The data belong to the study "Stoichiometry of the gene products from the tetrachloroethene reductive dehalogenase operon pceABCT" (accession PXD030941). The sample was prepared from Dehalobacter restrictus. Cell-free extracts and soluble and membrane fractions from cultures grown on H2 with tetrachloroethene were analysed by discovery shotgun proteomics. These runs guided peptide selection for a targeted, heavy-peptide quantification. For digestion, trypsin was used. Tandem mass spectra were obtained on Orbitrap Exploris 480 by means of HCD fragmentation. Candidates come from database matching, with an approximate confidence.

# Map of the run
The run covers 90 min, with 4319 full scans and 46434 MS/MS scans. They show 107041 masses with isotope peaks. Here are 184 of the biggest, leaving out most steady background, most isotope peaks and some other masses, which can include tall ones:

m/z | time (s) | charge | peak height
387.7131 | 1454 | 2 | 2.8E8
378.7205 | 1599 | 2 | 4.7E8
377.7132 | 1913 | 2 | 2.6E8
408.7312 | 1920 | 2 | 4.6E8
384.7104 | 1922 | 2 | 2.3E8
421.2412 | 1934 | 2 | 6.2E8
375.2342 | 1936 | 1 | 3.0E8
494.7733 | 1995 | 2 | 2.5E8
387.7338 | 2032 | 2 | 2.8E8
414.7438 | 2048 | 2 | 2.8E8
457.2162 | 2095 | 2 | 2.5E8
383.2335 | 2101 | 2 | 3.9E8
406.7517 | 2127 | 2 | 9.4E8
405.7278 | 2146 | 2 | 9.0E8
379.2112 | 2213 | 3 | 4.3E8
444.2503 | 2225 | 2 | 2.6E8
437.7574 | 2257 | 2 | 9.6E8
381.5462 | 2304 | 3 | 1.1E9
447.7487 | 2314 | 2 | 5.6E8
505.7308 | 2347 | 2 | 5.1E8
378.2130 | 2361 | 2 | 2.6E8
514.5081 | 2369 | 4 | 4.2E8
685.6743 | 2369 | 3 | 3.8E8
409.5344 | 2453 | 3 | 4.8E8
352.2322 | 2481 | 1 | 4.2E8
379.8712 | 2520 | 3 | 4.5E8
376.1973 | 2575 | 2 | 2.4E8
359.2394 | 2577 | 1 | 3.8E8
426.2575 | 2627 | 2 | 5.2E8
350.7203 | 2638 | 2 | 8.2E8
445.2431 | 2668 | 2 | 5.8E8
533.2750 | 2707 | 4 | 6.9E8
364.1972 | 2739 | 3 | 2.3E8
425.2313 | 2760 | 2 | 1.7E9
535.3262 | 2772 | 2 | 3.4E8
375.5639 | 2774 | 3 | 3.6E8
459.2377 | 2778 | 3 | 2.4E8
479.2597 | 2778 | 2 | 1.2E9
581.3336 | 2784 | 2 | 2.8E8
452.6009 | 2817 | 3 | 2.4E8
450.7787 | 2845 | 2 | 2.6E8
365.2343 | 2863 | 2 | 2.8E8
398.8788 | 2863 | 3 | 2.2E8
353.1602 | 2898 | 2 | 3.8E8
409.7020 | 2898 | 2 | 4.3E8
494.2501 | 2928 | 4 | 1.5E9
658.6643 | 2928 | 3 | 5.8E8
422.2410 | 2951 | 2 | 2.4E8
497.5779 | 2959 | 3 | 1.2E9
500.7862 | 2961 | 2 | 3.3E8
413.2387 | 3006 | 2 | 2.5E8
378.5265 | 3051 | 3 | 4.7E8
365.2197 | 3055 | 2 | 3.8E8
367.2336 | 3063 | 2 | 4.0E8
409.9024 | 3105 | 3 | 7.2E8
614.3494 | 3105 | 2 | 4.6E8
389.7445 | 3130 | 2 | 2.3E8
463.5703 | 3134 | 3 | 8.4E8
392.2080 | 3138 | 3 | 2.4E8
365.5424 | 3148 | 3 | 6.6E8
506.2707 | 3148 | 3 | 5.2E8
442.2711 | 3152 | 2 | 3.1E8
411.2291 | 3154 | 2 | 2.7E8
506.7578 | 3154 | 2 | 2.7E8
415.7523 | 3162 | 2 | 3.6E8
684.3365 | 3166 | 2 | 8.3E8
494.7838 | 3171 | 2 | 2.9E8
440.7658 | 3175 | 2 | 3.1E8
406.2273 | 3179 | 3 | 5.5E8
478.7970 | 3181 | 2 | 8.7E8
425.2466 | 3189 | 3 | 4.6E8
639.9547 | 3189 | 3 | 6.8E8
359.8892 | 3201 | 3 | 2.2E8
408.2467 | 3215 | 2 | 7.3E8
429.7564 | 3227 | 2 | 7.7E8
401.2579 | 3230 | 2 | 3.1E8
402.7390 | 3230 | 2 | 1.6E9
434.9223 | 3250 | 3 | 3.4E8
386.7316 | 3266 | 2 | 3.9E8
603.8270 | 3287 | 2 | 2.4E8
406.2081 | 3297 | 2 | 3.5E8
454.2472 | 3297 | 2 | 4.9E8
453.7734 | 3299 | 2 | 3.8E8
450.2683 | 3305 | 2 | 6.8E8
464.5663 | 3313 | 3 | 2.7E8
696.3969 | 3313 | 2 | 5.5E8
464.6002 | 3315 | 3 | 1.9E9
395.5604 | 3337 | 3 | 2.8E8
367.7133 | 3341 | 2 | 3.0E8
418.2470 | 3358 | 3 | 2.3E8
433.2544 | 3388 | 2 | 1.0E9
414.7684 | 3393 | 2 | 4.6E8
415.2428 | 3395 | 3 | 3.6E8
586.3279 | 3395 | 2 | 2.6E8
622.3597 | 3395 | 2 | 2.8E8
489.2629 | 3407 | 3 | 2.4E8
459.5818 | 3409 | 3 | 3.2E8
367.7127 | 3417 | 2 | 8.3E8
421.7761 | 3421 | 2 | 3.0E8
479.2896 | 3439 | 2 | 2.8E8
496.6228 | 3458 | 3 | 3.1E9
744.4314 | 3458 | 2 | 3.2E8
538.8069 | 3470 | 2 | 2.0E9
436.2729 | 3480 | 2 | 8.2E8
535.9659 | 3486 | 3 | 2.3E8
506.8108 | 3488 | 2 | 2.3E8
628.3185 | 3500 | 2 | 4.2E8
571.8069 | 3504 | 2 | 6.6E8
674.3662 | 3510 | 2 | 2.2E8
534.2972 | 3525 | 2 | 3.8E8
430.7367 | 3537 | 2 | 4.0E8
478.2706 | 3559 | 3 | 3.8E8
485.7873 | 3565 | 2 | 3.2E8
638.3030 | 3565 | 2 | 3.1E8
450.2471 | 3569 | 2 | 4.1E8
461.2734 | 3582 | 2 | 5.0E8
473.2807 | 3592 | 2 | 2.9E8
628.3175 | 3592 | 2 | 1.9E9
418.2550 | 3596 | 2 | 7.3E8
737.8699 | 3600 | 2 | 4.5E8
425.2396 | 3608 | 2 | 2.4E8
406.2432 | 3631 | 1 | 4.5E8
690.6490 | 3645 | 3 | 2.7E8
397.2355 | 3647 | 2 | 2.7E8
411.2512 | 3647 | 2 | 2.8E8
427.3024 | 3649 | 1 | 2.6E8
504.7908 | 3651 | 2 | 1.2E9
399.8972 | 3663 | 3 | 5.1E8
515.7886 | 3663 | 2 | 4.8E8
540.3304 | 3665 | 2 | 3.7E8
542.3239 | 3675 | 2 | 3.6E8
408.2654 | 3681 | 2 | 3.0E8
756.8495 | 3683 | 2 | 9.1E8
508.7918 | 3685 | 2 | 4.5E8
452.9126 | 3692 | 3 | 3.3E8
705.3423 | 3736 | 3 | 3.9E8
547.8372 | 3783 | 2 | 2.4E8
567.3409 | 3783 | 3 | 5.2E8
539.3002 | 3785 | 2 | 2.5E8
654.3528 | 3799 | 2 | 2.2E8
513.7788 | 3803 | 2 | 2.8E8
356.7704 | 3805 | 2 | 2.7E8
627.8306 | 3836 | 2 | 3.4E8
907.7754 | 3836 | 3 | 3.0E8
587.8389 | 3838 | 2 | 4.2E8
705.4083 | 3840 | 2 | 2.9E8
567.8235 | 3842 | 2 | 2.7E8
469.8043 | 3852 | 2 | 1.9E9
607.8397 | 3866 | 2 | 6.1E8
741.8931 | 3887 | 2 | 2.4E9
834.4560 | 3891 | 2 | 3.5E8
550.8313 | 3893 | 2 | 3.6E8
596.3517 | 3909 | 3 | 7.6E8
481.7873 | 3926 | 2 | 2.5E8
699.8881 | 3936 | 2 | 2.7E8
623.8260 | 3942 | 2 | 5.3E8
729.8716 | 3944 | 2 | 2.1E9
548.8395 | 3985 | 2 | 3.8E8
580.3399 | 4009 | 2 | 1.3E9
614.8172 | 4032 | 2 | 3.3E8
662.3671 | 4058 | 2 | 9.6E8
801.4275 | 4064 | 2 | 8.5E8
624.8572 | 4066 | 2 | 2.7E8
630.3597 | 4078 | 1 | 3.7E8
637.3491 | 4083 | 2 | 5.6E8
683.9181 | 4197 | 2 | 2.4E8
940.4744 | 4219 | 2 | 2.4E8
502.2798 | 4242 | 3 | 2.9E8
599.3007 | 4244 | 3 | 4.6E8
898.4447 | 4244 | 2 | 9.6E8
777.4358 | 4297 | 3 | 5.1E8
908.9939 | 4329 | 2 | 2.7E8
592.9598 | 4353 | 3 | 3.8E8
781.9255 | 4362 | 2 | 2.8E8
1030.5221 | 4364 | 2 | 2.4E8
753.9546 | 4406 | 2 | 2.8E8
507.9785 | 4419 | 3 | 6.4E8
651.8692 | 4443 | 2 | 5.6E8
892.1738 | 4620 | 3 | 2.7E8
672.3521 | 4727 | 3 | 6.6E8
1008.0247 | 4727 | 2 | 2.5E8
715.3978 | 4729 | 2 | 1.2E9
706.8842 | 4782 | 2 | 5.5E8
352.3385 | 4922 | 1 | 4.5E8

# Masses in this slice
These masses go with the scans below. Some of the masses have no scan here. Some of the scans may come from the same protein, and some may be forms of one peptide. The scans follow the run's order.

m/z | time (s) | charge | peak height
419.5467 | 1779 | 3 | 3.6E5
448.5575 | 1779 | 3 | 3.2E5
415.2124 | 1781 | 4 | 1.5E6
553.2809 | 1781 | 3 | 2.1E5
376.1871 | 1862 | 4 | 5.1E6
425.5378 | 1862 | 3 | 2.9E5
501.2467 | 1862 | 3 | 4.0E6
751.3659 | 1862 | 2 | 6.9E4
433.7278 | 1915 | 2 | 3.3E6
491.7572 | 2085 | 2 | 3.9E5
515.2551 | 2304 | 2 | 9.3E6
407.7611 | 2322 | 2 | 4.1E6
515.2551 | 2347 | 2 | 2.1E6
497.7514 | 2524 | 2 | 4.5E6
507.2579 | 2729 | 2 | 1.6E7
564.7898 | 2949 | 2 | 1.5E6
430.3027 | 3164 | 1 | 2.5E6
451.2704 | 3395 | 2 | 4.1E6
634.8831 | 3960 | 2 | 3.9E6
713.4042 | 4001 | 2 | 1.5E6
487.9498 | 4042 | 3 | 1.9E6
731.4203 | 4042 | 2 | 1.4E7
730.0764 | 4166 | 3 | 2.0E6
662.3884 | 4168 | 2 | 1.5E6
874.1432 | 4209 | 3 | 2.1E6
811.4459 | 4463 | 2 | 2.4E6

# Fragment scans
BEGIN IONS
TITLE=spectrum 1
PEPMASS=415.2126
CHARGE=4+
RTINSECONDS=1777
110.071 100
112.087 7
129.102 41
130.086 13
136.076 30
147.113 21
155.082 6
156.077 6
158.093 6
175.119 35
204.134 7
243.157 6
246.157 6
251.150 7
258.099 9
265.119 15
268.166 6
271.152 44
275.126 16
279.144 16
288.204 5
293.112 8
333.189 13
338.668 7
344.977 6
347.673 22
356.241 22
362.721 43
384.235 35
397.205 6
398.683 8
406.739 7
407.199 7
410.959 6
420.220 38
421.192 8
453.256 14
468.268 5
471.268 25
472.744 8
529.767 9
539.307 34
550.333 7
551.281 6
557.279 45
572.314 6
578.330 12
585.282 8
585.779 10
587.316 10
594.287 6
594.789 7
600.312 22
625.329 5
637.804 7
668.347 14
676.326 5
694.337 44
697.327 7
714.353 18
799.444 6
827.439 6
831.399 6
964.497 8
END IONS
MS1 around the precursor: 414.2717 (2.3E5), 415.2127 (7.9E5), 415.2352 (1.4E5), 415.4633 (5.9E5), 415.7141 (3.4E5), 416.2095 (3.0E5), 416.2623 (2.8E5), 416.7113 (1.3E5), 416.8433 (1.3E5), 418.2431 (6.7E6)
Assignment: RNLSENLHHHSSAR (0.99)
From: Aspartyl beta-hydroxylase (GQ588_10095, A0A857DKI9)
Annotation:
ion	m/z
immonium H	110.07
immonium R-NH3	112.09
y1-NH3+	158.09
y1+	175.12
a2+	243.16
y2+	246.16
internal-LH	251.15
b2+	271.15
internal-HH	275.13
y5++	279.14
y3+	333.19
y6-H2O++	338.67
y6++	347.67
a3+	356.24
b3+	384.24
y7-H2O++	407.20
prec-NH3++++	410.96
y4+	420.22
b4-H2O+	453.26
b4+	471.27
y8++	472.74
y9++	529.77
b9++	551.28
y5+	557.28
a5+	572.31
y10-H2O++	585.28
y10-NH3++	585.78
y10++	594.29
y10++ isotope	594.79
b5+	600.31
y11++	637.80
y6-H2O+	676.33
y6+	694.34
b6-NH3+	697.33
b6+	714.35
a7+	799.44
b7+	827.44
y7+	831.40
b8+	964.50

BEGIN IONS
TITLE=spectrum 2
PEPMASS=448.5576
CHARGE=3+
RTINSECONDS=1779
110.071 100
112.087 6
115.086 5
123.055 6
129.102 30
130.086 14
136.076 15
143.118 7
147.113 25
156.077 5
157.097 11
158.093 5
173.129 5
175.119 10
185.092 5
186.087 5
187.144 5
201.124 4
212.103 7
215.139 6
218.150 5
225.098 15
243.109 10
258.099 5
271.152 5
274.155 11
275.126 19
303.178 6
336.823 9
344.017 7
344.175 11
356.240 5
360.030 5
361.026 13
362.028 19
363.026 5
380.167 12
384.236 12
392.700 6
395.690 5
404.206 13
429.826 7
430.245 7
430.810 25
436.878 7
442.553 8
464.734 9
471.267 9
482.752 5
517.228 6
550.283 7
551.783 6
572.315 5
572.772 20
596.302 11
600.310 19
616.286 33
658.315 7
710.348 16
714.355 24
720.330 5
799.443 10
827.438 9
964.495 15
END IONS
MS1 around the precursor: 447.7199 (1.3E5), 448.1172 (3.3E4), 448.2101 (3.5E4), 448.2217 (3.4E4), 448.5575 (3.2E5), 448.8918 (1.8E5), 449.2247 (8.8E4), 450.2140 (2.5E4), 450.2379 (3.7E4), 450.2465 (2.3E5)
Compared with scan 1, the neutral mass is about 314.17 Da lighter. Shared peaks include that scan's b2+, b3+, b4+, b5+, b6+, b7+ and b8+. Shifted by that mass: scan 1's y5+ to 243.11 (y2+ here), y6+ to 380.17 (y3+ here), y7+ to 517.23 (y4+ here).
Assignment: RNLSENLHHHS (0.99)
From: Aspartyl beta-hydroxylase (GQ588_10095, A0A857DKI9)
Annotation:
ion	m/z
immonium H	110.07
immonium R-NH3	112.09
y2-H2O+	225.10
y2+	243.11
b2+	271.15
a3+	356.24
y3+	380.17
b3+	384.24
prec-H2O+++	442.55
b4+	471.27
b8++	482.75
y4+	517.23
a5+	572.32
b5+	600.31
b6+	714.36
a7+	799.44
b7+	827.44
b8+	964.50

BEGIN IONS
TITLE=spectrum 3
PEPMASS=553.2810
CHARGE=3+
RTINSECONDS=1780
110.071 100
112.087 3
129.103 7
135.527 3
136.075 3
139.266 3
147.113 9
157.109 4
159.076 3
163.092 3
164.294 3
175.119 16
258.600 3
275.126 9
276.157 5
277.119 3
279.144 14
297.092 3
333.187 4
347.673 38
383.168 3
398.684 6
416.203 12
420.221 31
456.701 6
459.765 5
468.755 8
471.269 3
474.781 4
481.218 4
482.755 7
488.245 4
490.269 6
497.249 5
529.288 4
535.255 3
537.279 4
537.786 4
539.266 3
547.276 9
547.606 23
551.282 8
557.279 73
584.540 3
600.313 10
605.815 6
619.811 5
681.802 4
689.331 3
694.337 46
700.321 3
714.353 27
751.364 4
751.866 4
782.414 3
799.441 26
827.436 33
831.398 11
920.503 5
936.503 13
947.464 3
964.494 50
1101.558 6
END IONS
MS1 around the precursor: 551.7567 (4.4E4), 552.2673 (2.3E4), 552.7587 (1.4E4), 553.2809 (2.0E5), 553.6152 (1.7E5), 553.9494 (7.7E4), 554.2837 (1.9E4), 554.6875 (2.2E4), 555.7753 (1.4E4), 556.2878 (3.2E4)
The same neutral mass as scan 1, in a different charge state and at about the same time. Recurring here: that scan's y1+, y3+, y4+, y5+, y5++, y6+, y6++ and y7+.
Assignment: RNLSENLHHHSSAR (0.99)
From: Aspartyl beta-hydroxylase (GQ588_10095, A0A857DKI9)
Annotation:
ion	m/z
immonium H	110.07
immonium R-NH3	112.09
y1-H2O+	157.11
internal-SA	159.08
y1+	175.12
internal-HH	275.13
y5++	279.14
y3+	333.19
y6++	347.67
internal-HSSA	383.17
y7++	416.20
y4+	420.22
b4+	471.27
b8++	482.76
y5-H2O+	539.27
prec-H2O+++	547.28
prec-NH3+++	547.61
b9++	551.28
y5+	557.28
b5+	600.31
b10++	619.81
y6+	694.34
b6+	714.35
y13++	751.36
y13++ isotope	751.87
a7+	799.44
b7+	827.44
y7+	831.40
a8+	936.50
b8-NH3+	947.46
b8+	964.49
b9+	1101.56

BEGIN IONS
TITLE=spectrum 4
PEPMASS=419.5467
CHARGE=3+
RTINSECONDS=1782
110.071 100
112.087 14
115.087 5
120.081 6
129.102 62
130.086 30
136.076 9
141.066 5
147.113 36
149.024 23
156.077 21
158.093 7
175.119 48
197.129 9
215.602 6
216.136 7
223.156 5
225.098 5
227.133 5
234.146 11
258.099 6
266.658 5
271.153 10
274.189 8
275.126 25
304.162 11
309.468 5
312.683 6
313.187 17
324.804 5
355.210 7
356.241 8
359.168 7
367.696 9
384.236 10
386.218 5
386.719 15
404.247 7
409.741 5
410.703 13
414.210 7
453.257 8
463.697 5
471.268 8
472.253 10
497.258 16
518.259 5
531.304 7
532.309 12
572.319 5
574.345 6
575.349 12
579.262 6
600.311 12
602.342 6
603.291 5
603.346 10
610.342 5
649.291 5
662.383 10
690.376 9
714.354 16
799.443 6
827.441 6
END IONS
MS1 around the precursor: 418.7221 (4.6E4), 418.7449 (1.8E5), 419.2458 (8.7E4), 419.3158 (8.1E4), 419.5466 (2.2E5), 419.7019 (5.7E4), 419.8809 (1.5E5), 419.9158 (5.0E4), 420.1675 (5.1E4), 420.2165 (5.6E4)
Compared with scan 2, this peptide measures about 87.03 Da lighter. The two peak together, so the shorter may have broken off the longer in the ion source. Shared peaks include scan 2's b2+, b3+, b4+, b5+, b6+ and b7+. Shifted by that mass: scan 2's y2+ to 156.08 (y1+ here).
Assignment: RNLSENLHHH (0.99)
From: Aspartyl beta-hydroxylase (GQ588_10095, A0A857DKI9)
Annotation:
ion	m/z
immonium H	110.07
immonium R-NH3	112.09
y1+	156.08
y3++	215.60
b4-H2O++	227.13
b2+	271.15
y2-H2O+	275.13
a3+	356.24
b3+	384.24
b4-H2O+	453.26
b4+	471.27
a5+	572.32
b5+	600.31
b6+	714.35
a7+	799.44
b7+	827.44

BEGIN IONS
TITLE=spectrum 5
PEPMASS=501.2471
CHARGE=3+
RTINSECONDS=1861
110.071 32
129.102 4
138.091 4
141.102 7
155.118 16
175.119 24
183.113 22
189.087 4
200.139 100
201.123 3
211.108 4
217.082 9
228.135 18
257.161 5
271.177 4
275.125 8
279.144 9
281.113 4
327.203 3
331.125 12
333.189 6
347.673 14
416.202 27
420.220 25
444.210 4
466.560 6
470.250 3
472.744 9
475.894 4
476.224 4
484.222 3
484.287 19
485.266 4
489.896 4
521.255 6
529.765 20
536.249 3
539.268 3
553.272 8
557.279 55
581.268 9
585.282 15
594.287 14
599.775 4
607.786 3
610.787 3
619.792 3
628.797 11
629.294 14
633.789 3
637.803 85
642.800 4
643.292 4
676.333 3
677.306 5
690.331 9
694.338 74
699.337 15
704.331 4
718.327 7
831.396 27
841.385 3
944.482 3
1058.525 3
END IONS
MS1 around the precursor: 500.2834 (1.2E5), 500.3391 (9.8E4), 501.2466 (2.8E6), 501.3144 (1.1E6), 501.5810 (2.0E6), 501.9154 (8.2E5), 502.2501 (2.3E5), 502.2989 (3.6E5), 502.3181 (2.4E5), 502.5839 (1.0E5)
Relative to scan 3, the neutral mass is about 156.10 Da lighter. Recurring here: that scan's y3+, y4+, y5+, y5++, y6+, y6++, y7+ and y7++. Shifted by that mass: scan 3's b5+ to 444.21 (b4+ here).
Assignment: NLSENLHHHSSAR (0.99)
From: Aspartyl beta-hydroxylase (GQ588_10095, A0A857DKI9)
Annotation:
ion	m/z
immonium H	110.07
y1+	175.12
internal-LS-H2O	183.11
internal-SE-CO	189.09
a2+	200.14
internal-LS	201.12
b2-NH3+	211.11
internal-SE	217.08
b2+	228.14
internal-HH	275.13
y5++	279.14
internal-SEN	331.13
y3+	333.19
y6++	347.67
y7++	416.20
y4+	420.22
b4+	444.21
y8++	472.74
y9-NH3++	521.26
y9++	529.77
y5-H2O+	539.27
y5+	557.28
b10++	585.28
y10++	594.29
b11-H2O++	619.79
b11++	628.80
y11-NH3++	629.29
y11++	637.80
y6-H2O+	676.33
y6-NH3+	677.31
y6+	694.34
y7+	831.40
y8+	944.48
y9+	1058.53

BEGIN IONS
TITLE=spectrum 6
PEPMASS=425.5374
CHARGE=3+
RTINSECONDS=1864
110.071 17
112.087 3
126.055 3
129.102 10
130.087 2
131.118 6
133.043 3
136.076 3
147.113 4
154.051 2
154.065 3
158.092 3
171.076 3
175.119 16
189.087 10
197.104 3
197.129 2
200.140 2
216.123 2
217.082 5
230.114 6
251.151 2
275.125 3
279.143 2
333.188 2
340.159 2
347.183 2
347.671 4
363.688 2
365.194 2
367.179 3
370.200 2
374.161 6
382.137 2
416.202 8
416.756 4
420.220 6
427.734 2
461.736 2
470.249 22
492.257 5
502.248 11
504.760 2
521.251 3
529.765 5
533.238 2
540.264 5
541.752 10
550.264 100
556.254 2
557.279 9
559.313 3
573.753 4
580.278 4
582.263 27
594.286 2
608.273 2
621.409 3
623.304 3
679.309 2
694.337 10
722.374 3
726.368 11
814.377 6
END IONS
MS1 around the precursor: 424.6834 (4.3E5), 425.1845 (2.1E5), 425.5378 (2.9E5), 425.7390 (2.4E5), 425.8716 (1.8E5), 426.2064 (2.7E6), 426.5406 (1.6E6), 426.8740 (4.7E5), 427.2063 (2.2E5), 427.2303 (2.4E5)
Compared with scan 5, this peptide measures about 227.13 Da lighter. The two peak together, so the shorter may have broken off the longer in the ion source. The peaks in common include that scan's y4+, y5+, y5++, y6+, y6++, y7++, y9++ and y10++. Moved by the same mass: that scan's b4+ to 217.08 (b2+ here).
Assignment: SENLHHHSSAR (0.99)
From: Aspartyl beta-hydroxylase (GQ588_10095, A0A857DKI9)
Annotation:
ion	m/z
immonium H	110.07
immonium R-NH3	112.09
y1-NH3+	158.09
y1+	175.12
a2+	189.09
b2+	217.08
y5++	279.14
y3+	333.19
y6++	347.67
internal-NLH	365.19
y7++	416.20
y4+	420.22
internal-NLHH	502.25
y9-NH3++	521.25
y9++	529.77
y5+	557.28
y10++	594.29
y6+	694.34
y7-NH3+	814.38

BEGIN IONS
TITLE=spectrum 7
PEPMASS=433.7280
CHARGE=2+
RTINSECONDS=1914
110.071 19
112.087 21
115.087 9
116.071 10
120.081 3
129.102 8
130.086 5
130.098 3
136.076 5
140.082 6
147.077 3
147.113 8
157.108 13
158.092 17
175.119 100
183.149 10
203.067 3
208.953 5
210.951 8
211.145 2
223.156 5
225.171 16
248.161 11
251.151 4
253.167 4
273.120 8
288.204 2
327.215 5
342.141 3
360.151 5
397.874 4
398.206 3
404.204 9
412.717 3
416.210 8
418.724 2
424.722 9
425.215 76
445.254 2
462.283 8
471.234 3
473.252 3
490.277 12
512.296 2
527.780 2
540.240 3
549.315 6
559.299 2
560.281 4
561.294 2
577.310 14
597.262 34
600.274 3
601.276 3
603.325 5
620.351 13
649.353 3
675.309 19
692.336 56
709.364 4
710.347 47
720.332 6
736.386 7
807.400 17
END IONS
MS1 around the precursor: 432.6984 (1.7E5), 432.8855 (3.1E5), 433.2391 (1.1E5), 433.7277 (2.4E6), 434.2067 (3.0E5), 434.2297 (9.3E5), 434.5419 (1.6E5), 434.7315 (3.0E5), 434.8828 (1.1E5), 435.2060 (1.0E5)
Assignment: RLGYSDR (0.99)
From: Carbamoyl phosphate synthase large chain (carB, A0A857DM20)
Annotation:
ion	m/z
immonium R-NH3	112.09
immonium Y	136.08
y1-H2O+	157.11
y1-NH3+	158.09
y1+	175.12
internal-SD	203.07
b2-NH3+	253.17
y2-NH3+	273.12
b3+	327.22
y3-NH3+	360.15
prec-H2O++	424.72
prec-NH3++	425.22
a4+	462.28
b4-NH3+	473.25
b4+	490.28
y4+	540.24
a5+	549.32
b5-H2O+	559.30
b5-NH3+	560.28
b5+	577.31
y5+	597.26
b6-NH3+	675.31
b6+	692.34
y6+	710.35

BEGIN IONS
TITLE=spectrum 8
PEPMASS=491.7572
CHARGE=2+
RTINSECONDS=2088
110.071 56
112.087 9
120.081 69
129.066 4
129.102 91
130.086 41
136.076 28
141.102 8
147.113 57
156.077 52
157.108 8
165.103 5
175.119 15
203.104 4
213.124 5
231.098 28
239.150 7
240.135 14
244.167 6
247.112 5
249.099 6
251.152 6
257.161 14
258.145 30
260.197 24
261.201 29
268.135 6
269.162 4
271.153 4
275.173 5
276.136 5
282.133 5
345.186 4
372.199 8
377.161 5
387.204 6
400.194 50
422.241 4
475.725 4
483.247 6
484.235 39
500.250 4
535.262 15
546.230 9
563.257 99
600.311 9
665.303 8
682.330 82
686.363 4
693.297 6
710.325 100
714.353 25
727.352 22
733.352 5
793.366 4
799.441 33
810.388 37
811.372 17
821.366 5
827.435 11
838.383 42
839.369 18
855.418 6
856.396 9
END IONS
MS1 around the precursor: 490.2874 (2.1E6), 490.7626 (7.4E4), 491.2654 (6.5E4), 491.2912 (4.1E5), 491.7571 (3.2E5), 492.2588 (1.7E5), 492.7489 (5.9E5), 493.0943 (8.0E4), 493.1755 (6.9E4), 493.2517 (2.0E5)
Assignment: RNLSENLH (0.35); another sequence or form (0.65)
From: Aspartyl beta-hydroxylase (GQ588_10095, A0A857DKI9), if the peptide is right
Annotation:
ion	m/z
immonium H	110.07
immonium R-NH3	112.09
y1+	156.08
y2-H2O+	251.15
y2+	269.16
b2+	271.15
prec-NH3++	483.25
b5+	600.31
a6+	686.36
b6+	714.35
a7+	799.44
b7+	827.44

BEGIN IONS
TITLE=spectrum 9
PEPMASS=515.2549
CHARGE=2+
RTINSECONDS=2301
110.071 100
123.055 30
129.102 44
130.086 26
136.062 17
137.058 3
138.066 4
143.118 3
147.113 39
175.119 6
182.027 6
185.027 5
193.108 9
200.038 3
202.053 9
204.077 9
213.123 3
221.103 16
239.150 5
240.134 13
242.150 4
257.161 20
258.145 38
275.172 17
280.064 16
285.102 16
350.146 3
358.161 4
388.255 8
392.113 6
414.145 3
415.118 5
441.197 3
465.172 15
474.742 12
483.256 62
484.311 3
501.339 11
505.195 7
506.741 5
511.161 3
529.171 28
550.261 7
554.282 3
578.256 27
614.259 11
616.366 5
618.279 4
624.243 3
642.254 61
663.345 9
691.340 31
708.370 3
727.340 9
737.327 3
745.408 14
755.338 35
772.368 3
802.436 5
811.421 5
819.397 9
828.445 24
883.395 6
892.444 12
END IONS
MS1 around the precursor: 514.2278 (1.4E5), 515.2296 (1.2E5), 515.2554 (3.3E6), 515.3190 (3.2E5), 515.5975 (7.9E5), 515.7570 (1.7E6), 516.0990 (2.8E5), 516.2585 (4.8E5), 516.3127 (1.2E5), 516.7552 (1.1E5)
Assignment: HM(ox)EDLLQK (0.99)
From: Aspartyl beta-hydroxylase (GQ588_10095, A0A857DKI9)
Annotation:
ion	m/z
immonium H	110.07
y1-H2O+	129.10
y1-NH3+	130.09
y1+	147.11
b2-CH4SO+	221.10
internal-LQ	242.15
y2-H2O+	257.16
y2-NH3+	258.15
y2+	275.17
b2+	285.10
b3-CH4SO+	350.15
internal-EDL	358.16
y3+	388.26
internal-M(ox)ED	392.11
b3+	414.15
b4-CH4SO+	465.17
prec-CH4SO++	483.26
y4-NH3+	484.31
y4+	501.34
internal-M(ox)EDL	505.20
prec-NH3++	506.74
b4-H2O+	511.16
b4+	529.17
b5-CH4SO+	578.26
a5+	614.26
y5+	616.37
b5-H2O+	624.24
b5+	642.25
b6-CH4SO+	691.34
a6+	727.34
b6-H2O+	737.33
y6+	745.41
b6+	755.34
b7-CH4SO+	819.40
y7-CH4SO+	828.45
b7+	883.40
y7+	892.44

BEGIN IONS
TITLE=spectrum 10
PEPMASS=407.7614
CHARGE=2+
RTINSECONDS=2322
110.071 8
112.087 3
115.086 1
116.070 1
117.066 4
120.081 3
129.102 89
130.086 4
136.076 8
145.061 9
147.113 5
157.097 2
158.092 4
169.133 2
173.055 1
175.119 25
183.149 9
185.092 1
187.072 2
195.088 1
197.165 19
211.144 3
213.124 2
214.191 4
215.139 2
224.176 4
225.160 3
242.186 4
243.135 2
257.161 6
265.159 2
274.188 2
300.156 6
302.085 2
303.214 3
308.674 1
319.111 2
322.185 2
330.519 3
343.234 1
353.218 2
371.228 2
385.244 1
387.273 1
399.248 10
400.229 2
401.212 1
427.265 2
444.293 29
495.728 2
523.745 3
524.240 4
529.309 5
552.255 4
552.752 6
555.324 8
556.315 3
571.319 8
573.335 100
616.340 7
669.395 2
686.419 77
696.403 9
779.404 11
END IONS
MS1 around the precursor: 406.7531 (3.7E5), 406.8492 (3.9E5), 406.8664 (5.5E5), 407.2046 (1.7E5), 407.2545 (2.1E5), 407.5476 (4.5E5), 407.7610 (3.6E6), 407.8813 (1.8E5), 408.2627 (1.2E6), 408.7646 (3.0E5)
Assignment: KIEGIVR (0.98)
From: Carbamoyl phosphate synthase large chain (carB, A0A857DM20)
Annotation:
ion	m/z
immonium R-NH3	112.09
y1-NH3+	158.09
y1+	175.12
internal-EG	187.07
a2+	214.19
internal-IE-CO	215.14
b2-H2O+	224.18
b2-NH3+	225.16
b2+	242.19
internal-IE	243.14
y2-NH3+	257.16
y2+	274.19
internal-IEG	300.16
a3+	343.23
b3-H2O+	353.22
b3+	371.23
y3+	387.27
prec-NH3++	399.25
y4-NH3+	427.27
y4+	444.29
y5-H2O+	555.32
y5+	573.34
y6-NH3+	669.40
y6+	686.42

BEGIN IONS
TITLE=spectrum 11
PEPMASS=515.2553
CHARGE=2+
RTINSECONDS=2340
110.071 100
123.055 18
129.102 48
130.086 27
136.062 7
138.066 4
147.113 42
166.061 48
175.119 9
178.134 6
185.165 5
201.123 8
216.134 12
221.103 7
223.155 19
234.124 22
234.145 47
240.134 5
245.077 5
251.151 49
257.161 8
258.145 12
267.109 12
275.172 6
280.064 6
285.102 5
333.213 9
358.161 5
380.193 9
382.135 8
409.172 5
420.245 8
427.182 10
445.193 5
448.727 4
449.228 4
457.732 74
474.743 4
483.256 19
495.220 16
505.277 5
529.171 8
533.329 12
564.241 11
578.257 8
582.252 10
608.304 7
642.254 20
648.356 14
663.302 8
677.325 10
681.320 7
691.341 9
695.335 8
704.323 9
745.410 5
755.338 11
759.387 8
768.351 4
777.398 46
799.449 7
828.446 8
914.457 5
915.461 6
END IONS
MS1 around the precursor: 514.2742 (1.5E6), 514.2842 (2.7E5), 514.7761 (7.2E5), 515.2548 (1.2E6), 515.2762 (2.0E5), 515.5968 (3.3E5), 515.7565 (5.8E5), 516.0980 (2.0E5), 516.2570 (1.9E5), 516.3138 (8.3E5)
The same precursor as scan 9. Recurring here: that scan's b2+, b4+, b5+, b6+, y1+, y2+ and y6+.
Assignment: HM(ox)EDLLQK (0.99)
From: Aspartyl beta-hydroxylase (GQ588_10095, A0A857DKI9)
Annotation:
ion	m/z
immonium H	110.07
y1-H2O+	129.10
y1-NH3+	130.09
y1+	147.11
b2-CH4SO+	221.10
y2-H2O+	257.16
y2-NH3+	258.15
y2+	275.17
b2+	285.10
internal-EDL	358.16
prec-CH4SO++	483.26
b4+	529.17
b5-CH4SO+	578.26
b5+	642.25
b6-CH4SO+	691.34
y6+	745.41
b6+	755.34
y7-CH4SO+	828.45
Probable co-eluting peptide: IHEDLSVSK/2 at m/z 514.27, with y2+ 234.15, b2+ 251.15, y3+ 333.21, b3+ 380.19, y4+ 420.25, b4+ 495.22, y5+ 533.33, b5+ 608.30, y6+ 648.36, b6+ 695.34, y7+ 777.40, y8+ 914.46

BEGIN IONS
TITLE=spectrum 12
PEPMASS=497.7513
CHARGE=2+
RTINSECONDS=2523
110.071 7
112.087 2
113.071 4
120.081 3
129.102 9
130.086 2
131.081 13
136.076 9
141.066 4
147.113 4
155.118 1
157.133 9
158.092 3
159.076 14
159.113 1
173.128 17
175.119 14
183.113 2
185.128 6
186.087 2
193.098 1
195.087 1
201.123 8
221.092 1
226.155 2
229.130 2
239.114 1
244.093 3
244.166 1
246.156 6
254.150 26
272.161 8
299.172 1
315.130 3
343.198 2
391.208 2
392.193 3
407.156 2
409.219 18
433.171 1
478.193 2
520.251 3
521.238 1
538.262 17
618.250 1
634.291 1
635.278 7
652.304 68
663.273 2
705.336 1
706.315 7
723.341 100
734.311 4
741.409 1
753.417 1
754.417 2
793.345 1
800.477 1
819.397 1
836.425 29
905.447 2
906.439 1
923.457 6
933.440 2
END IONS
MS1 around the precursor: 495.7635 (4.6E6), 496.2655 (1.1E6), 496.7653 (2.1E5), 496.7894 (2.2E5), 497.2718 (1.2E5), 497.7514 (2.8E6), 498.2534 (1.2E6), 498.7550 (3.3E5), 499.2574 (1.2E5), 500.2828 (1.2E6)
Assignment: unknown

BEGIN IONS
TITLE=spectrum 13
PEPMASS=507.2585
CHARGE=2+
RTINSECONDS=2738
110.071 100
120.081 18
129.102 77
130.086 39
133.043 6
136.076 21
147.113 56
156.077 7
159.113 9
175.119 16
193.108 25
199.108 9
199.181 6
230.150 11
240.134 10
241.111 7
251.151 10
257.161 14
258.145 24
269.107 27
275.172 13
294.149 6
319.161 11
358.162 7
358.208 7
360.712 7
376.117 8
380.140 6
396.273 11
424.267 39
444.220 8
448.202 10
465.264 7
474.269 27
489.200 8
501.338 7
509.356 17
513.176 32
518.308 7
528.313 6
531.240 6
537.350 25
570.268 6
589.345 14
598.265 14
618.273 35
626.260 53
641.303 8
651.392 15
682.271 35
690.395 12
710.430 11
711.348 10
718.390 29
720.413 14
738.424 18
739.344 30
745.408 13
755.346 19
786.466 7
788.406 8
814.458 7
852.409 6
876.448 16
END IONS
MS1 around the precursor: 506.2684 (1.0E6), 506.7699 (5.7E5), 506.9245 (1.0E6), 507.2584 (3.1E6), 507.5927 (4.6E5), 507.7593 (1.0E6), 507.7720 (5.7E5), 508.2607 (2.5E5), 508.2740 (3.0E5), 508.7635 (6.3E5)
Relative to scan 9, the neutral mass is about 15.99 Da lighter. Shared peaks include scan 9's y1+, y2+, y4+ and y6+. Shifted by that mass: that scan's b2+ to 269.11, b4+ to 513.18, b5+ to 626.26, b6+ to 739.34, y7+ to 876.45.
Assignment: HMEDLLQK (0.99)
From: Aspartyl beta-hydroxylase (GQ588_10095, A0A857DKI9)
Annotation:
ion	m/z
immonium H	110.07
y1-H2O+	129.10
y1-NH3+	130.09
y1+	147.11
a2+	241.11
y2-H2O+	257.16
y2-NH3+	258.15
b2+	269.11
y2+	275.17
internal-EDL	358.16
internal-MED	376.12
b3-H2O+	380.14
internal-MEDL	489.20
y4+	501.34
b4+	513.18
a5+	598.27
b5+	626.26
a6+	711.35
b6+	739.34
y6+	745.41
y7+	876.45
Probable co-eluting peptide: RPGLINSVSM(ox)EGDK/3 at m/z 506.92, with y3+ 319.16, b4+ 424.27, y4+ 448.20, b5+ 537.35, b6+ 651.39, y6+ 682.27, b7+ 738.42

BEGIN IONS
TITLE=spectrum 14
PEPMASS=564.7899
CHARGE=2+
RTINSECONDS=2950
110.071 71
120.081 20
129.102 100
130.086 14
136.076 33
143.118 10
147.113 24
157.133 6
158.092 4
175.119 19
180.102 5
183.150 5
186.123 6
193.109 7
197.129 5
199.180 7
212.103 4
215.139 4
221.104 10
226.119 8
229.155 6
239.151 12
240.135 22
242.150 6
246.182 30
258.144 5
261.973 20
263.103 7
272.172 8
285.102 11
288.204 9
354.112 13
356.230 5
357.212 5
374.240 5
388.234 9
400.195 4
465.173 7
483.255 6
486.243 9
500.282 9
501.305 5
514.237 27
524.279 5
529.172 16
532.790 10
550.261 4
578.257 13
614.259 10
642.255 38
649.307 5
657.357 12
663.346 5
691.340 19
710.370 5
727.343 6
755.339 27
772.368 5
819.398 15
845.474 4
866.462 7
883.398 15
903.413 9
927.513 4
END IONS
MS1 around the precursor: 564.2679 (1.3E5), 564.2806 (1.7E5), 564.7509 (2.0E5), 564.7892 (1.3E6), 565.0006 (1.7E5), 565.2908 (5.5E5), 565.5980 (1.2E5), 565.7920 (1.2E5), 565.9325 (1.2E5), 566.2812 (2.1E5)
Against scan 11, this peptide measures about 99.07 Da heavier. Shared peaks include scan 11's b2+, b4+, b5+ and b6+. Moved by the same mass: scan 11's y1+ to 246.18 (y2+ here), y2+ to 374.24 (y3+ here).
Assignment: HM(ox)EDLLQKV (0.99)
From: Aspartyl beta-hydroxylase (GQ588_10095, A0A857DKI9)
Annotation:
ion	m/z
immonium H	110.07
b2-CH4SO+	221.10
y2-NH3+	229.16
y2+	246.18
b2+	285.10
y3-H2O+	356.23
y3-NH3+	357.21
y3+	374.24
b4-CH4SO+	465.17
b4+	529.17
prec-CH4SO++	532.79
b5-CH4SO+	578.26
a5+	614.26
b5+	642.26
b6-CH4SO+	691.34
a6+	727.34
b6+	755.34
b7-CH4SO+	819.40
b7+	883.40
y8-CH4SO+	927.51

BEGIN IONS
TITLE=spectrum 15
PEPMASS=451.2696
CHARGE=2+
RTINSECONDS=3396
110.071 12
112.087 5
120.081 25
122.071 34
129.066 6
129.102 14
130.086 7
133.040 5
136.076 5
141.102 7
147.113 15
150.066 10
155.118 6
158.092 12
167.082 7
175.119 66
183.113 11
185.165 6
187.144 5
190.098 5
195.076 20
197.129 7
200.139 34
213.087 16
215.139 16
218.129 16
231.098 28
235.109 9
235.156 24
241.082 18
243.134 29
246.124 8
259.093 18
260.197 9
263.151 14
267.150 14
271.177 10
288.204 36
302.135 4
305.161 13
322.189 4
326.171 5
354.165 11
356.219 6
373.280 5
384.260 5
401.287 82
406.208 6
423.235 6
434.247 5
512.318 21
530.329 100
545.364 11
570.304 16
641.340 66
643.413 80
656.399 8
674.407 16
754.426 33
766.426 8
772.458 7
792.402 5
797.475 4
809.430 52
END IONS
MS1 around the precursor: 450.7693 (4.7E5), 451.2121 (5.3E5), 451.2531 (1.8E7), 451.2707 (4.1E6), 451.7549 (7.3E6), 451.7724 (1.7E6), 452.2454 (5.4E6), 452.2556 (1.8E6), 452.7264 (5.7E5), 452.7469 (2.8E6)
Assignment: NLETALLK (0.85); another sequence or form (0.15)
From: Carbamoyl phosphate synthase large chain (carB, A0A857DM20)
Annotation:
ion	m/z
y1-H2O+	129.10
y1-NH3+	130.09
y1+	147.11
a2+	200.14
y2+	260.20
y3+	373.28
y5+	545.36
y6-H2O+	656.40
y6+	674.41

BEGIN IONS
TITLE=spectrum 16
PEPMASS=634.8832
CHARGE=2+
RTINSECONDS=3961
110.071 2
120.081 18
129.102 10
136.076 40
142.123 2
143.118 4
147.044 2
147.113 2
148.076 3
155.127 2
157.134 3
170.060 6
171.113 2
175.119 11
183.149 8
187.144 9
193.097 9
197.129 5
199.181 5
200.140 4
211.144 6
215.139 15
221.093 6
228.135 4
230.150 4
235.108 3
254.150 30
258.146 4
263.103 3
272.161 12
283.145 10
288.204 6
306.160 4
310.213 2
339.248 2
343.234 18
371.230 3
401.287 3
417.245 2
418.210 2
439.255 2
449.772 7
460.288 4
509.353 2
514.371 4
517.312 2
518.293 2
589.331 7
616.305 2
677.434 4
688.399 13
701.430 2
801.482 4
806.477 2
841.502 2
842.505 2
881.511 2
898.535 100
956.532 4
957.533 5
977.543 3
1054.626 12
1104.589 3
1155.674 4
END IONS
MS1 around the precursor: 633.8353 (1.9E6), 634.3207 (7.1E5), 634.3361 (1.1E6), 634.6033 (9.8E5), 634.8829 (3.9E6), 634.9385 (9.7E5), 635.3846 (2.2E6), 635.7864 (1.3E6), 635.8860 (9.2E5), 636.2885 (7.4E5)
Assignment: ITGVPIVELATR (0.99)
From: Carbamoyl phosphate synthase large chain (carB, A0A857DM20)
Annotation:
ion	m/z
y1+	175.12
internal-PI-CO	183.15
a2+	187.14
b2-H2O+	197.13
internal-PI	211.14
b2+	215.14
b3-H2O+	254.15
internal-TGV	258.15
b3+	272.16
internal-VPI	310.21
a4+	343.23
b4+	371.23
internal-PIVE	439.26
y8++	449.77
y4+	460.29
y5+	589.33
y6+	688.40
y7+	801.48
y8-NH3+	881.51
y8+	898.54
y10+	1054.63
y11+	1155.67

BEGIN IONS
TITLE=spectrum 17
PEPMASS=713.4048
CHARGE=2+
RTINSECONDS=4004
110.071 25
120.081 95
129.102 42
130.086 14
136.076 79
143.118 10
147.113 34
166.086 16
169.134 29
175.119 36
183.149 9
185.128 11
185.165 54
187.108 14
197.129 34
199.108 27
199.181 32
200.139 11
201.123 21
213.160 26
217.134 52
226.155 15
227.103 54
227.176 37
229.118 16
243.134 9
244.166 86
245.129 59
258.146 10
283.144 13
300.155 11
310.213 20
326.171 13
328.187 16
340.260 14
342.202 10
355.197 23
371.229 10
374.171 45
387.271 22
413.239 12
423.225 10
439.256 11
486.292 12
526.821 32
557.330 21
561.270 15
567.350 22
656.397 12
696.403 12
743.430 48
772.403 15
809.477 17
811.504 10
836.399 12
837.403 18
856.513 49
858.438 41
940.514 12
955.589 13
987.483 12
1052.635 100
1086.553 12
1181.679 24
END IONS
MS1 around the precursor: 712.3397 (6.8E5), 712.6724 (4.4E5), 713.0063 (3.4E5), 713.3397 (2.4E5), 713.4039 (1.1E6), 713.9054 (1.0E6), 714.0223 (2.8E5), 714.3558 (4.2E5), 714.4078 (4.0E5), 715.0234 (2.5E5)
Assignment: LLLVEPSLGPEMK (0.90)
From: Carbamoyl phosphate synthase large chain (carB, A0A857DM20)
Annotation:
ion	m/z
y1-H2O+	129.10
y1-NH3+	130.09
y1+	147.11
a2+	199.18
b2+	227.18
b3+	340.26
y5+	561.27
y8+	858.44
y9+	987.48
y10+	1086.55

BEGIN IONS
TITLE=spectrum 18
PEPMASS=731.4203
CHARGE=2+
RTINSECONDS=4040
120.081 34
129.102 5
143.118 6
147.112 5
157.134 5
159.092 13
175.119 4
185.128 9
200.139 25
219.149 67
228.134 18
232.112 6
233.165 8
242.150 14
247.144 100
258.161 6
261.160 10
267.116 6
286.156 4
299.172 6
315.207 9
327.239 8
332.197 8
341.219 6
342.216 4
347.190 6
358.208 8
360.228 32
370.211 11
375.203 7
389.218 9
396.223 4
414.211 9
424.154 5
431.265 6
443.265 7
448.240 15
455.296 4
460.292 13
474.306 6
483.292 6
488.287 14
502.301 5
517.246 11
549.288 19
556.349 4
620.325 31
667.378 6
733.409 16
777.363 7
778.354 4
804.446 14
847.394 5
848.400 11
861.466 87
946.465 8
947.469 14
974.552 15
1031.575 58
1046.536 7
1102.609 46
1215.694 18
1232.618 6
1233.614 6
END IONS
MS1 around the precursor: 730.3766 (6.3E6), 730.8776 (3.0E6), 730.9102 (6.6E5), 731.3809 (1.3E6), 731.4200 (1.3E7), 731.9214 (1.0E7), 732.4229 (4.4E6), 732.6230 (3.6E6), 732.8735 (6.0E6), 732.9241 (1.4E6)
Assignment: VFLAGIGAIATTAEK (0.99)
From: Aspartyl beta-hydroxylase (GQ588_10095, A0A857DKI9)
Annotation:
ion	m/z
immonium F	120.08
y1-H2O+	129.10
y1+	147.11
internal-LA-CO	157.13
internal-LA	185.13
a2+	219.15
internal-GIG	228.13
internal-FL-CO	233.17
internal-LAG	242.15
b2+	247.14
internal-FL	261.16
internal-AGIG	299.17
internal-FLA	332.20
b3-H2O+	342.22
y3+	347.19
b3+	360.23
internal-FLAG	389.22
b4+	431.27
y4+	448.24
a5+	460.29
b5+	488.29
y5+	549.29
y6+	620.33
y7+	733.41
y8+	804.45
y9+	861.47
y10+	974.55
y11+	1031.58
y12+	1102.61
y13+	1215.69

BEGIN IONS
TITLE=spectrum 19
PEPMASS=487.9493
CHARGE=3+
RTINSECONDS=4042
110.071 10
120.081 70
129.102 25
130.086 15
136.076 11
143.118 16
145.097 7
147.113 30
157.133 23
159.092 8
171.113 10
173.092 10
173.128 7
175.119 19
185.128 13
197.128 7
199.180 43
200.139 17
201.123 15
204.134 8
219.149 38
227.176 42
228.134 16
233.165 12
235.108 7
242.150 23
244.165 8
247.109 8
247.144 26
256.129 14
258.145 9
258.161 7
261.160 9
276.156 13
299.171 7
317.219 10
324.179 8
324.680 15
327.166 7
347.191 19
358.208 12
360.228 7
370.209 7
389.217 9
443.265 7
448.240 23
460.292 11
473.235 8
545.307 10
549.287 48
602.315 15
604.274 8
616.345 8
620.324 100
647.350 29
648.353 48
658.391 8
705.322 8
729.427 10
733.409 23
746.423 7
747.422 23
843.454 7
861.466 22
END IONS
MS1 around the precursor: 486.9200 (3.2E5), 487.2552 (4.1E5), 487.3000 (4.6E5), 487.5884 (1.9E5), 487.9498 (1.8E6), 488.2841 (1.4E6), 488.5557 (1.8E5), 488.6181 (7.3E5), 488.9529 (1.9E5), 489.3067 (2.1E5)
The same neutral mass as scan 18, at another charge and at about the same time. The peaks in common include scan 18's b3+, y1+, y3+, y4+, y5+, y6+, y7+ and y9+.
Assignment: VFLAGIGAIATTAEK (0.99)
From: Aspartyl beta-hydroxylase (GQ588_10095, A0A857DKI9)
Annotation:
ion	m/z
immonium F	120.08
y1-H2O+	129.10
y1-NH3+	130.09
internal-GI-CO	143.12
internal-AT-CO	145.10
y1+	147.11
internal-LA-CO	157.13
internal-GI	171.11
internal-AT	173.09
internal-LA	185.13
a2+	219.15
internal-GIG	228.13
internal-FL-CO	233.17
internal-LAG	242.15
b2+	247.14
y2-H2O+	258.15
internal-FL	261.16
y2+	276.16
internal-AGIG	299.17
y3+	347.19
b3+	360.23
internal-FLAG	389.22
y4+	448.24
y5+	549.29
y6-H2O+	602.32
y6+	620.32
b7+	658.39
b8+	729.43
y7+	733.41
y9-H2O+	843.45
y9+	861.47

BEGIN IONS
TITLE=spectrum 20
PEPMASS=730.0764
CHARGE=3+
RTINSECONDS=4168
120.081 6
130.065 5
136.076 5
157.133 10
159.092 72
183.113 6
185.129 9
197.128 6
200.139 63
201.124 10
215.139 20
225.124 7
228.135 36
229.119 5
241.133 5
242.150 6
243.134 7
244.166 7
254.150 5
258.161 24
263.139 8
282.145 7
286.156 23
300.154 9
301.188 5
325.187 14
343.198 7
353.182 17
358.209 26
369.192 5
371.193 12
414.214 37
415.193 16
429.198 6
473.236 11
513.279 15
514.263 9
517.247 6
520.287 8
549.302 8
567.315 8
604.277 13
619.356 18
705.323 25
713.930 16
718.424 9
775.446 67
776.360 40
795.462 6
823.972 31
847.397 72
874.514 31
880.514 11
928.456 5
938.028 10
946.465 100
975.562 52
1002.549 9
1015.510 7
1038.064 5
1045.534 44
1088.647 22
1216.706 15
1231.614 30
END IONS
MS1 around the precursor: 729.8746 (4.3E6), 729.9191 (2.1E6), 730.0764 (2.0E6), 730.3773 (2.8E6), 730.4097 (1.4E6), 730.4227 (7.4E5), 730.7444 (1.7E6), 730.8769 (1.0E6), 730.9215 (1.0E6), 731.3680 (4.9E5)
Assignment: LAEDIGYPLIVRPSYVLGGR (0.90)
From: Carbamoyl phosphate synthase large chain (carB, A0A857DM20)
Annotation:
ion	m/z
immonium Y	136.08
a2+	157.13
b2+	185.13
b4+	429.20
y13++	713.93
y14++	795.46
y15++	823.97
y16++	880.51
y17++	938.03
y18++	1002.55
y19++	1038.06
y11+	1216.71

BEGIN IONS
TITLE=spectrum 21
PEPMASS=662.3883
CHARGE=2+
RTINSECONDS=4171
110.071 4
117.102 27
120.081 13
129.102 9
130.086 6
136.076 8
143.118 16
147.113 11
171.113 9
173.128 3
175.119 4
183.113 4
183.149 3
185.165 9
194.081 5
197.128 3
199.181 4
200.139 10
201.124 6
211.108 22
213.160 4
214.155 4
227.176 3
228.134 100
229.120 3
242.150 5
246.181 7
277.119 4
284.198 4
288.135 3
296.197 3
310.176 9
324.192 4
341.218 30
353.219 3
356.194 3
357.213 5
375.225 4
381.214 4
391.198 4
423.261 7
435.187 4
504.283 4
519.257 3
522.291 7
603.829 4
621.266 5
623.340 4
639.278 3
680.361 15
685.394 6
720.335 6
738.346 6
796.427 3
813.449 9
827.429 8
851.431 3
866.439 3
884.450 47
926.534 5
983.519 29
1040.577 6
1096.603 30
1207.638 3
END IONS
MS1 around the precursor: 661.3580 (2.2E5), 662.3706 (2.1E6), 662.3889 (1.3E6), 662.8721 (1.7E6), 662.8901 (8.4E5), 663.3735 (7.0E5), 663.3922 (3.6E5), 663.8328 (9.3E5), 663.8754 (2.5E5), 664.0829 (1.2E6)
Assignment: GLLNIQYVIYK (0.99)
From: Carbamoyl phosphate synthase large chain (carB, A0A857DM20)
Annotation:
ion	m/z
y1-H2O+	129.10
y1-NH3+	130.09
immonium Y	136.08
a2+	143.12
y1+	147.11
b2+	171.11
b3+	284.20
y2+	310.18
b4-NH3+	381.21
y3+	423.26
y5+	685.39
y6-NH3+	796.43
y6+	813.45
y7+	926.53
y8+	1040.58
Probable co-eluting peptide: VQLVGFGTFEVK/2 at m/z 662.37, with b2+ 228.13, y2+ 246.18, b3+ 341.22, y3+ 375.23, y4+ 522.29, y5+ 623.34, y6+ 680.36, y7+ 827.43, y8+ 884.45, y9+ 983.52, y10+ 1096.60

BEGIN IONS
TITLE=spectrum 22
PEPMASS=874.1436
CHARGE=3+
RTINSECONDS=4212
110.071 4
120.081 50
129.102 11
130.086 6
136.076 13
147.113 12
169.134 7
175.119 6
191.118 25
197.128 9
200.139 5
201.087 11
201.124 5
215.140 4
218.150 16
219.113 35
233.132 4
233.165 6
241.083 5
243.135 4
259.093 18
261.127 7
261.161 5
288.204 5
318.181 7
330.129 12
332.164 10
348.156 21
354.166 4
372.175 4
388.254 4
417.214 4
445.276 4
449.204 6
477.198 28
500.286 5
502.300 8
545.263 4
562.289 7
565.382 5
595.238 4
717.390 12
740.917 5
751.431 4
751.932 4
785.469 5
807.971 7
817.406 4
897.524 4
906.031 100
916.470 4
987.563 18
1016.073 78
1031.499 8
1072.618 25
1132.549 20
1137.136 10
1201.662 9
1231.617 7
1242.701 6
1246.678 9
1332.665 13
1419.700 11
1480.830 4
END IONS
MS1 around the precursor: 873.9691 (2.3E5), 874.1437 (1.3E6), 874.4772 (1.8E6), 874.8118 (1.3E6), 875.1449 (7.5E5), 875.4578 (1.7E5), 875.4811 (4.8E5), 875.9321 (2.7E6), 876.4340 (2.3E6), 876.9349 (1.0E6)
Assignment: FAEEIGYPVIVRPAFTLGGTGGGIAK (0.99)
From: Carbamoyl phosphate synthase large chain (carB, A0A857DM20)
Annotation:
ion	m/z
immonium F	120.08
y1-H2O+	129.10
y1-NH3+	130.09
immonium Y	136.08
y1+	147.11
internal-PV-CO	169.13
a2+	191.12
internal-PV	197.13
y2-H2O+	200.14
internal-AE	201.09
y2-NH3+	201.12
internal-TL	215.14
y2+	218.15
b2+	219.11
internal-EE-H2O	241.08
internal-EI	243.14
internal-EE	259.09
internal-AEE	330.13
b3+	348.16
internal-EEI-H2O	354.17
internal-EEI	372.18
y4+	388.25
internal-GYPV	417.21
y5+	445.28
a4+	449.20
b4+	477.20
y6+	502.30
internal-PVIVR	565.38
y9+	717.39
y16++	751.43
y16++ isotope	751.93
y17++	807.97
y19-NH3++	897.52
y19++	906.03
y20++	987.56
y21++	1016.07
y22++	1072.62
y23++	1137.14
y24++	1201.66
y14+	1246.68
Probable co-eluting peptide: LGFVTVTDVEVADDLR/2 at m/z 874.96, with y1+ 175.12, y2+ 288.20, b3+ 318.18, y7+ 817.41, y8+ 916.47, y9+ 1031.50, y10+ 1132.55, y11+ 1231.62, y12+ 1332.67

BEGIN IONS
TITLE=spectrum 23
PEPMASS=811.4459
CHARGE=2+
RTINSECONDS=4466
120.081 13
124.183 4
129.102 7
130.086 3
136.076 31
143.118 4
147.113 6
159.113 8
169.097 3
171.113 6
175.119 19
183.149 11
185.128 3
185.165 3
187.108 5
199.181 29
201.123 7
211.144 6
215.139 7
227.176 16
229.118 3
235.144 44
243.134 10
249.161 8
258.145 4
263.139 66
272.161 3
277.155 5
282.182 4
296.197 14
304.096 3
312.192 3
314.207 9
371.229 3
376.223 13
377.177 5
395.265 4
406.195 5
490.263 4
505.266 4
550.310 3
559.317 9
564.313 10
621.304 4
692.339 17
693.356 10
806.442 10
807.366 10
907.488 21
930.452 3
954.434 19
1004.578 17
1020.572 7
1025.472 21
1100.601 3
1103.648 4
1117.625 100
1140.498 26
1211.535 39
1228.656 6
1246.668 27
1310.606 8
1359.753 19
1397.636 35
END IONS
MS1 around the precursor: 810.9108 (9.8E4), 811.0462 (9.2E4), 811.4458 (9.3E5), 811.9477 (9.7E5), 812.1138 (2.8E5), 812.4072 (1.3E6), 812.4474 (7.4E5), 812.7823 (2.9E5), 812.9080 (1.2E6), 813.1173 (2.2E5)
Assignment: VYIEPLTLEFLER (0.99)
From: Carbamoyl phosphate synthase large chain (carB, A0A857DM20)
Annotation:
ion	m/z
immonium F	120.08
immonium Y	136.08
y1+	175.12
internal-PL-CO	183.15
internal-PL	211.14
internal-LT	215.14
a2+	235.14
internal-IE	243.13
internal-YI-CO	249.16
b2+	263.14
internal-YI	277.16
internal-PLT	312.19
b3+	376.22
internal-YIE	406.20
b4+	505.27
y9-H2O++	550.31
y9++	559.32
y4+	564.31
y5+	693.36
y6+	806.44
y7+	907.49
y8+	1020.57
y9-NH3+	1100.60
y9+	1117.63
y10-H2O+	1228.66
y10+	1246.67
y11+	1359.75
Probable co-eluting peptide: IISVADAFDAMISDR/2 at m/z 812.41, with b2+ 227.18, b3+ 314.21, y3+ 377.18, y4+ 490.26, y5+ 621.30, y6+ 692.34, y7+ 807.37, y8+ 954.43, y9+ 1025.47, y10+ 1140.50, y11+ 1211.54, y12+ 1310.61, y13+ 1397.64

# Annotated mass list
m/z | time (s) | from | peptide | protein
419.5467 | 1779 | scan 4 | RNLSENLHHH | Aspartyl beta-hydroxylase (A0A857DKI9)
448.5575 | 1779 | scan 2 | RNLSENLHHHS | Aspartyl beta-hydroxylase (A0A857DKI9)
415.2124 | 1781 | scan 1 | RNLSENLHHHSSAR | Aspartyl beta-hydroxylase (A0A857DKI9)
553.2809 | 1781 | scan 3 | RNLSENLHHHSSAR | Aspartyl beta-hydroxylase (A0A857DKI9)
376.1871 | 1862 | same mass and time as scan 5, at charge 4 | NLSENLHHHSSAR | Aspartyl beta-hydroxylase (A0A857DKI9)
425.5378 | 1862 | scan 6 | SENLHHHSSAR | Aspartyl beta-hydroxylase (A0A857DKI9)
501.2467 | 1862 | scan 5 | NLSENLHHHSSAR | Aspartyl beta-hydroxylase (A0A857DKI9)
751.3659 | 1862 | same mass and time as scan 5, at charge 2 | NLSENLHHHSSAR | Aspartyl beta-hydroxylase (A0A857DKI9)
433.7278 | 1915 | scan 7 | RLGYSDR | carB
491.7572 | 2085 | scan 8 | RNLSENLH (only a guess) | Aspartyl beta-hydroxylase (A0A857DKI9), if the peptide is right
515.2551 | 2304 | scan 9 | HM(ox)EDLLQK | Aspartyl beta-hydroxylase (A0A857DKI9)
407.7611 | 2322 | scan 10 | KIEGIVR | carB
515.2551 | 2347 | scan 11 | HM(ox)EDLLQK | Aspartyl beta-hydroxylase (A0A857DKI9)
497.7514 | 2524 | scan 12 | unlabelled | -
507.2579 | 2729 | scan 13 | HMEDLLQK | Aspartyl beta-hydroxylase (A0A857DKI9)
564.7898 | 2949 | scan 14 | HM(ox)EDLLQKV | Aspartyl beta-hydroxylase (A0A857DKI9)
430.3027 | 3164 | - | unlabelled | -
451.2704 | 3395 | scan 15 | NLETALLK | carB
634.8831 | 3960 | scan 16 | ITGVPIVELATR | carB
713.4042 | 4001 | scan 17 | LLLVEPSLGPEMK | carB
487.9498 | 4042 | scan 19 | VFLAGIGAIATTAEK | Aspartyl beta-hydroxylase (A0A857DKI9)
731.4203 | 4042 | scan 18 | VFLAGIGAIATTAEK | Aspartyl beta-hydroxylase (A0A857DKI9)
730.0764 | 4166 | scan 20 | LAEDIGYPLIVRPSYVLGGR | carB
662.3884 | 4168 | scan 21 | GLLNIQYVIYK | carB
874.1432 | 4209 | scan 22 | FAEEIGYPVIVRPAFTLGGTGGGIAK | carB
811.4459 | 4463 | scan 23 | VYIEPLTLEFLER | carB

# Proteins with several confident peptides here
- Scans 1, 2, 3, 4, 5, 6, 9, 11, 13, 14, 18 and 19: 8 peptides of Aspartyl beta-hydroxylase (GQ588_10095, A0A857DKI9). These scans cover residues 10-24 and 52-74 of its 99 residues. Scan 8 may belong here too.
- Scans 7, 10, 15, 16, 17, 20, 21, 22 and 23: 9 peptides of Carbamoyl phosphate synthase large chain (carB, A0A857DM20). These scans cover residues 63-75, 157-182, 387-394, 460-466, 486-492, 695-714, 814-824, 846-857 and 892-904 of its 1058 residues.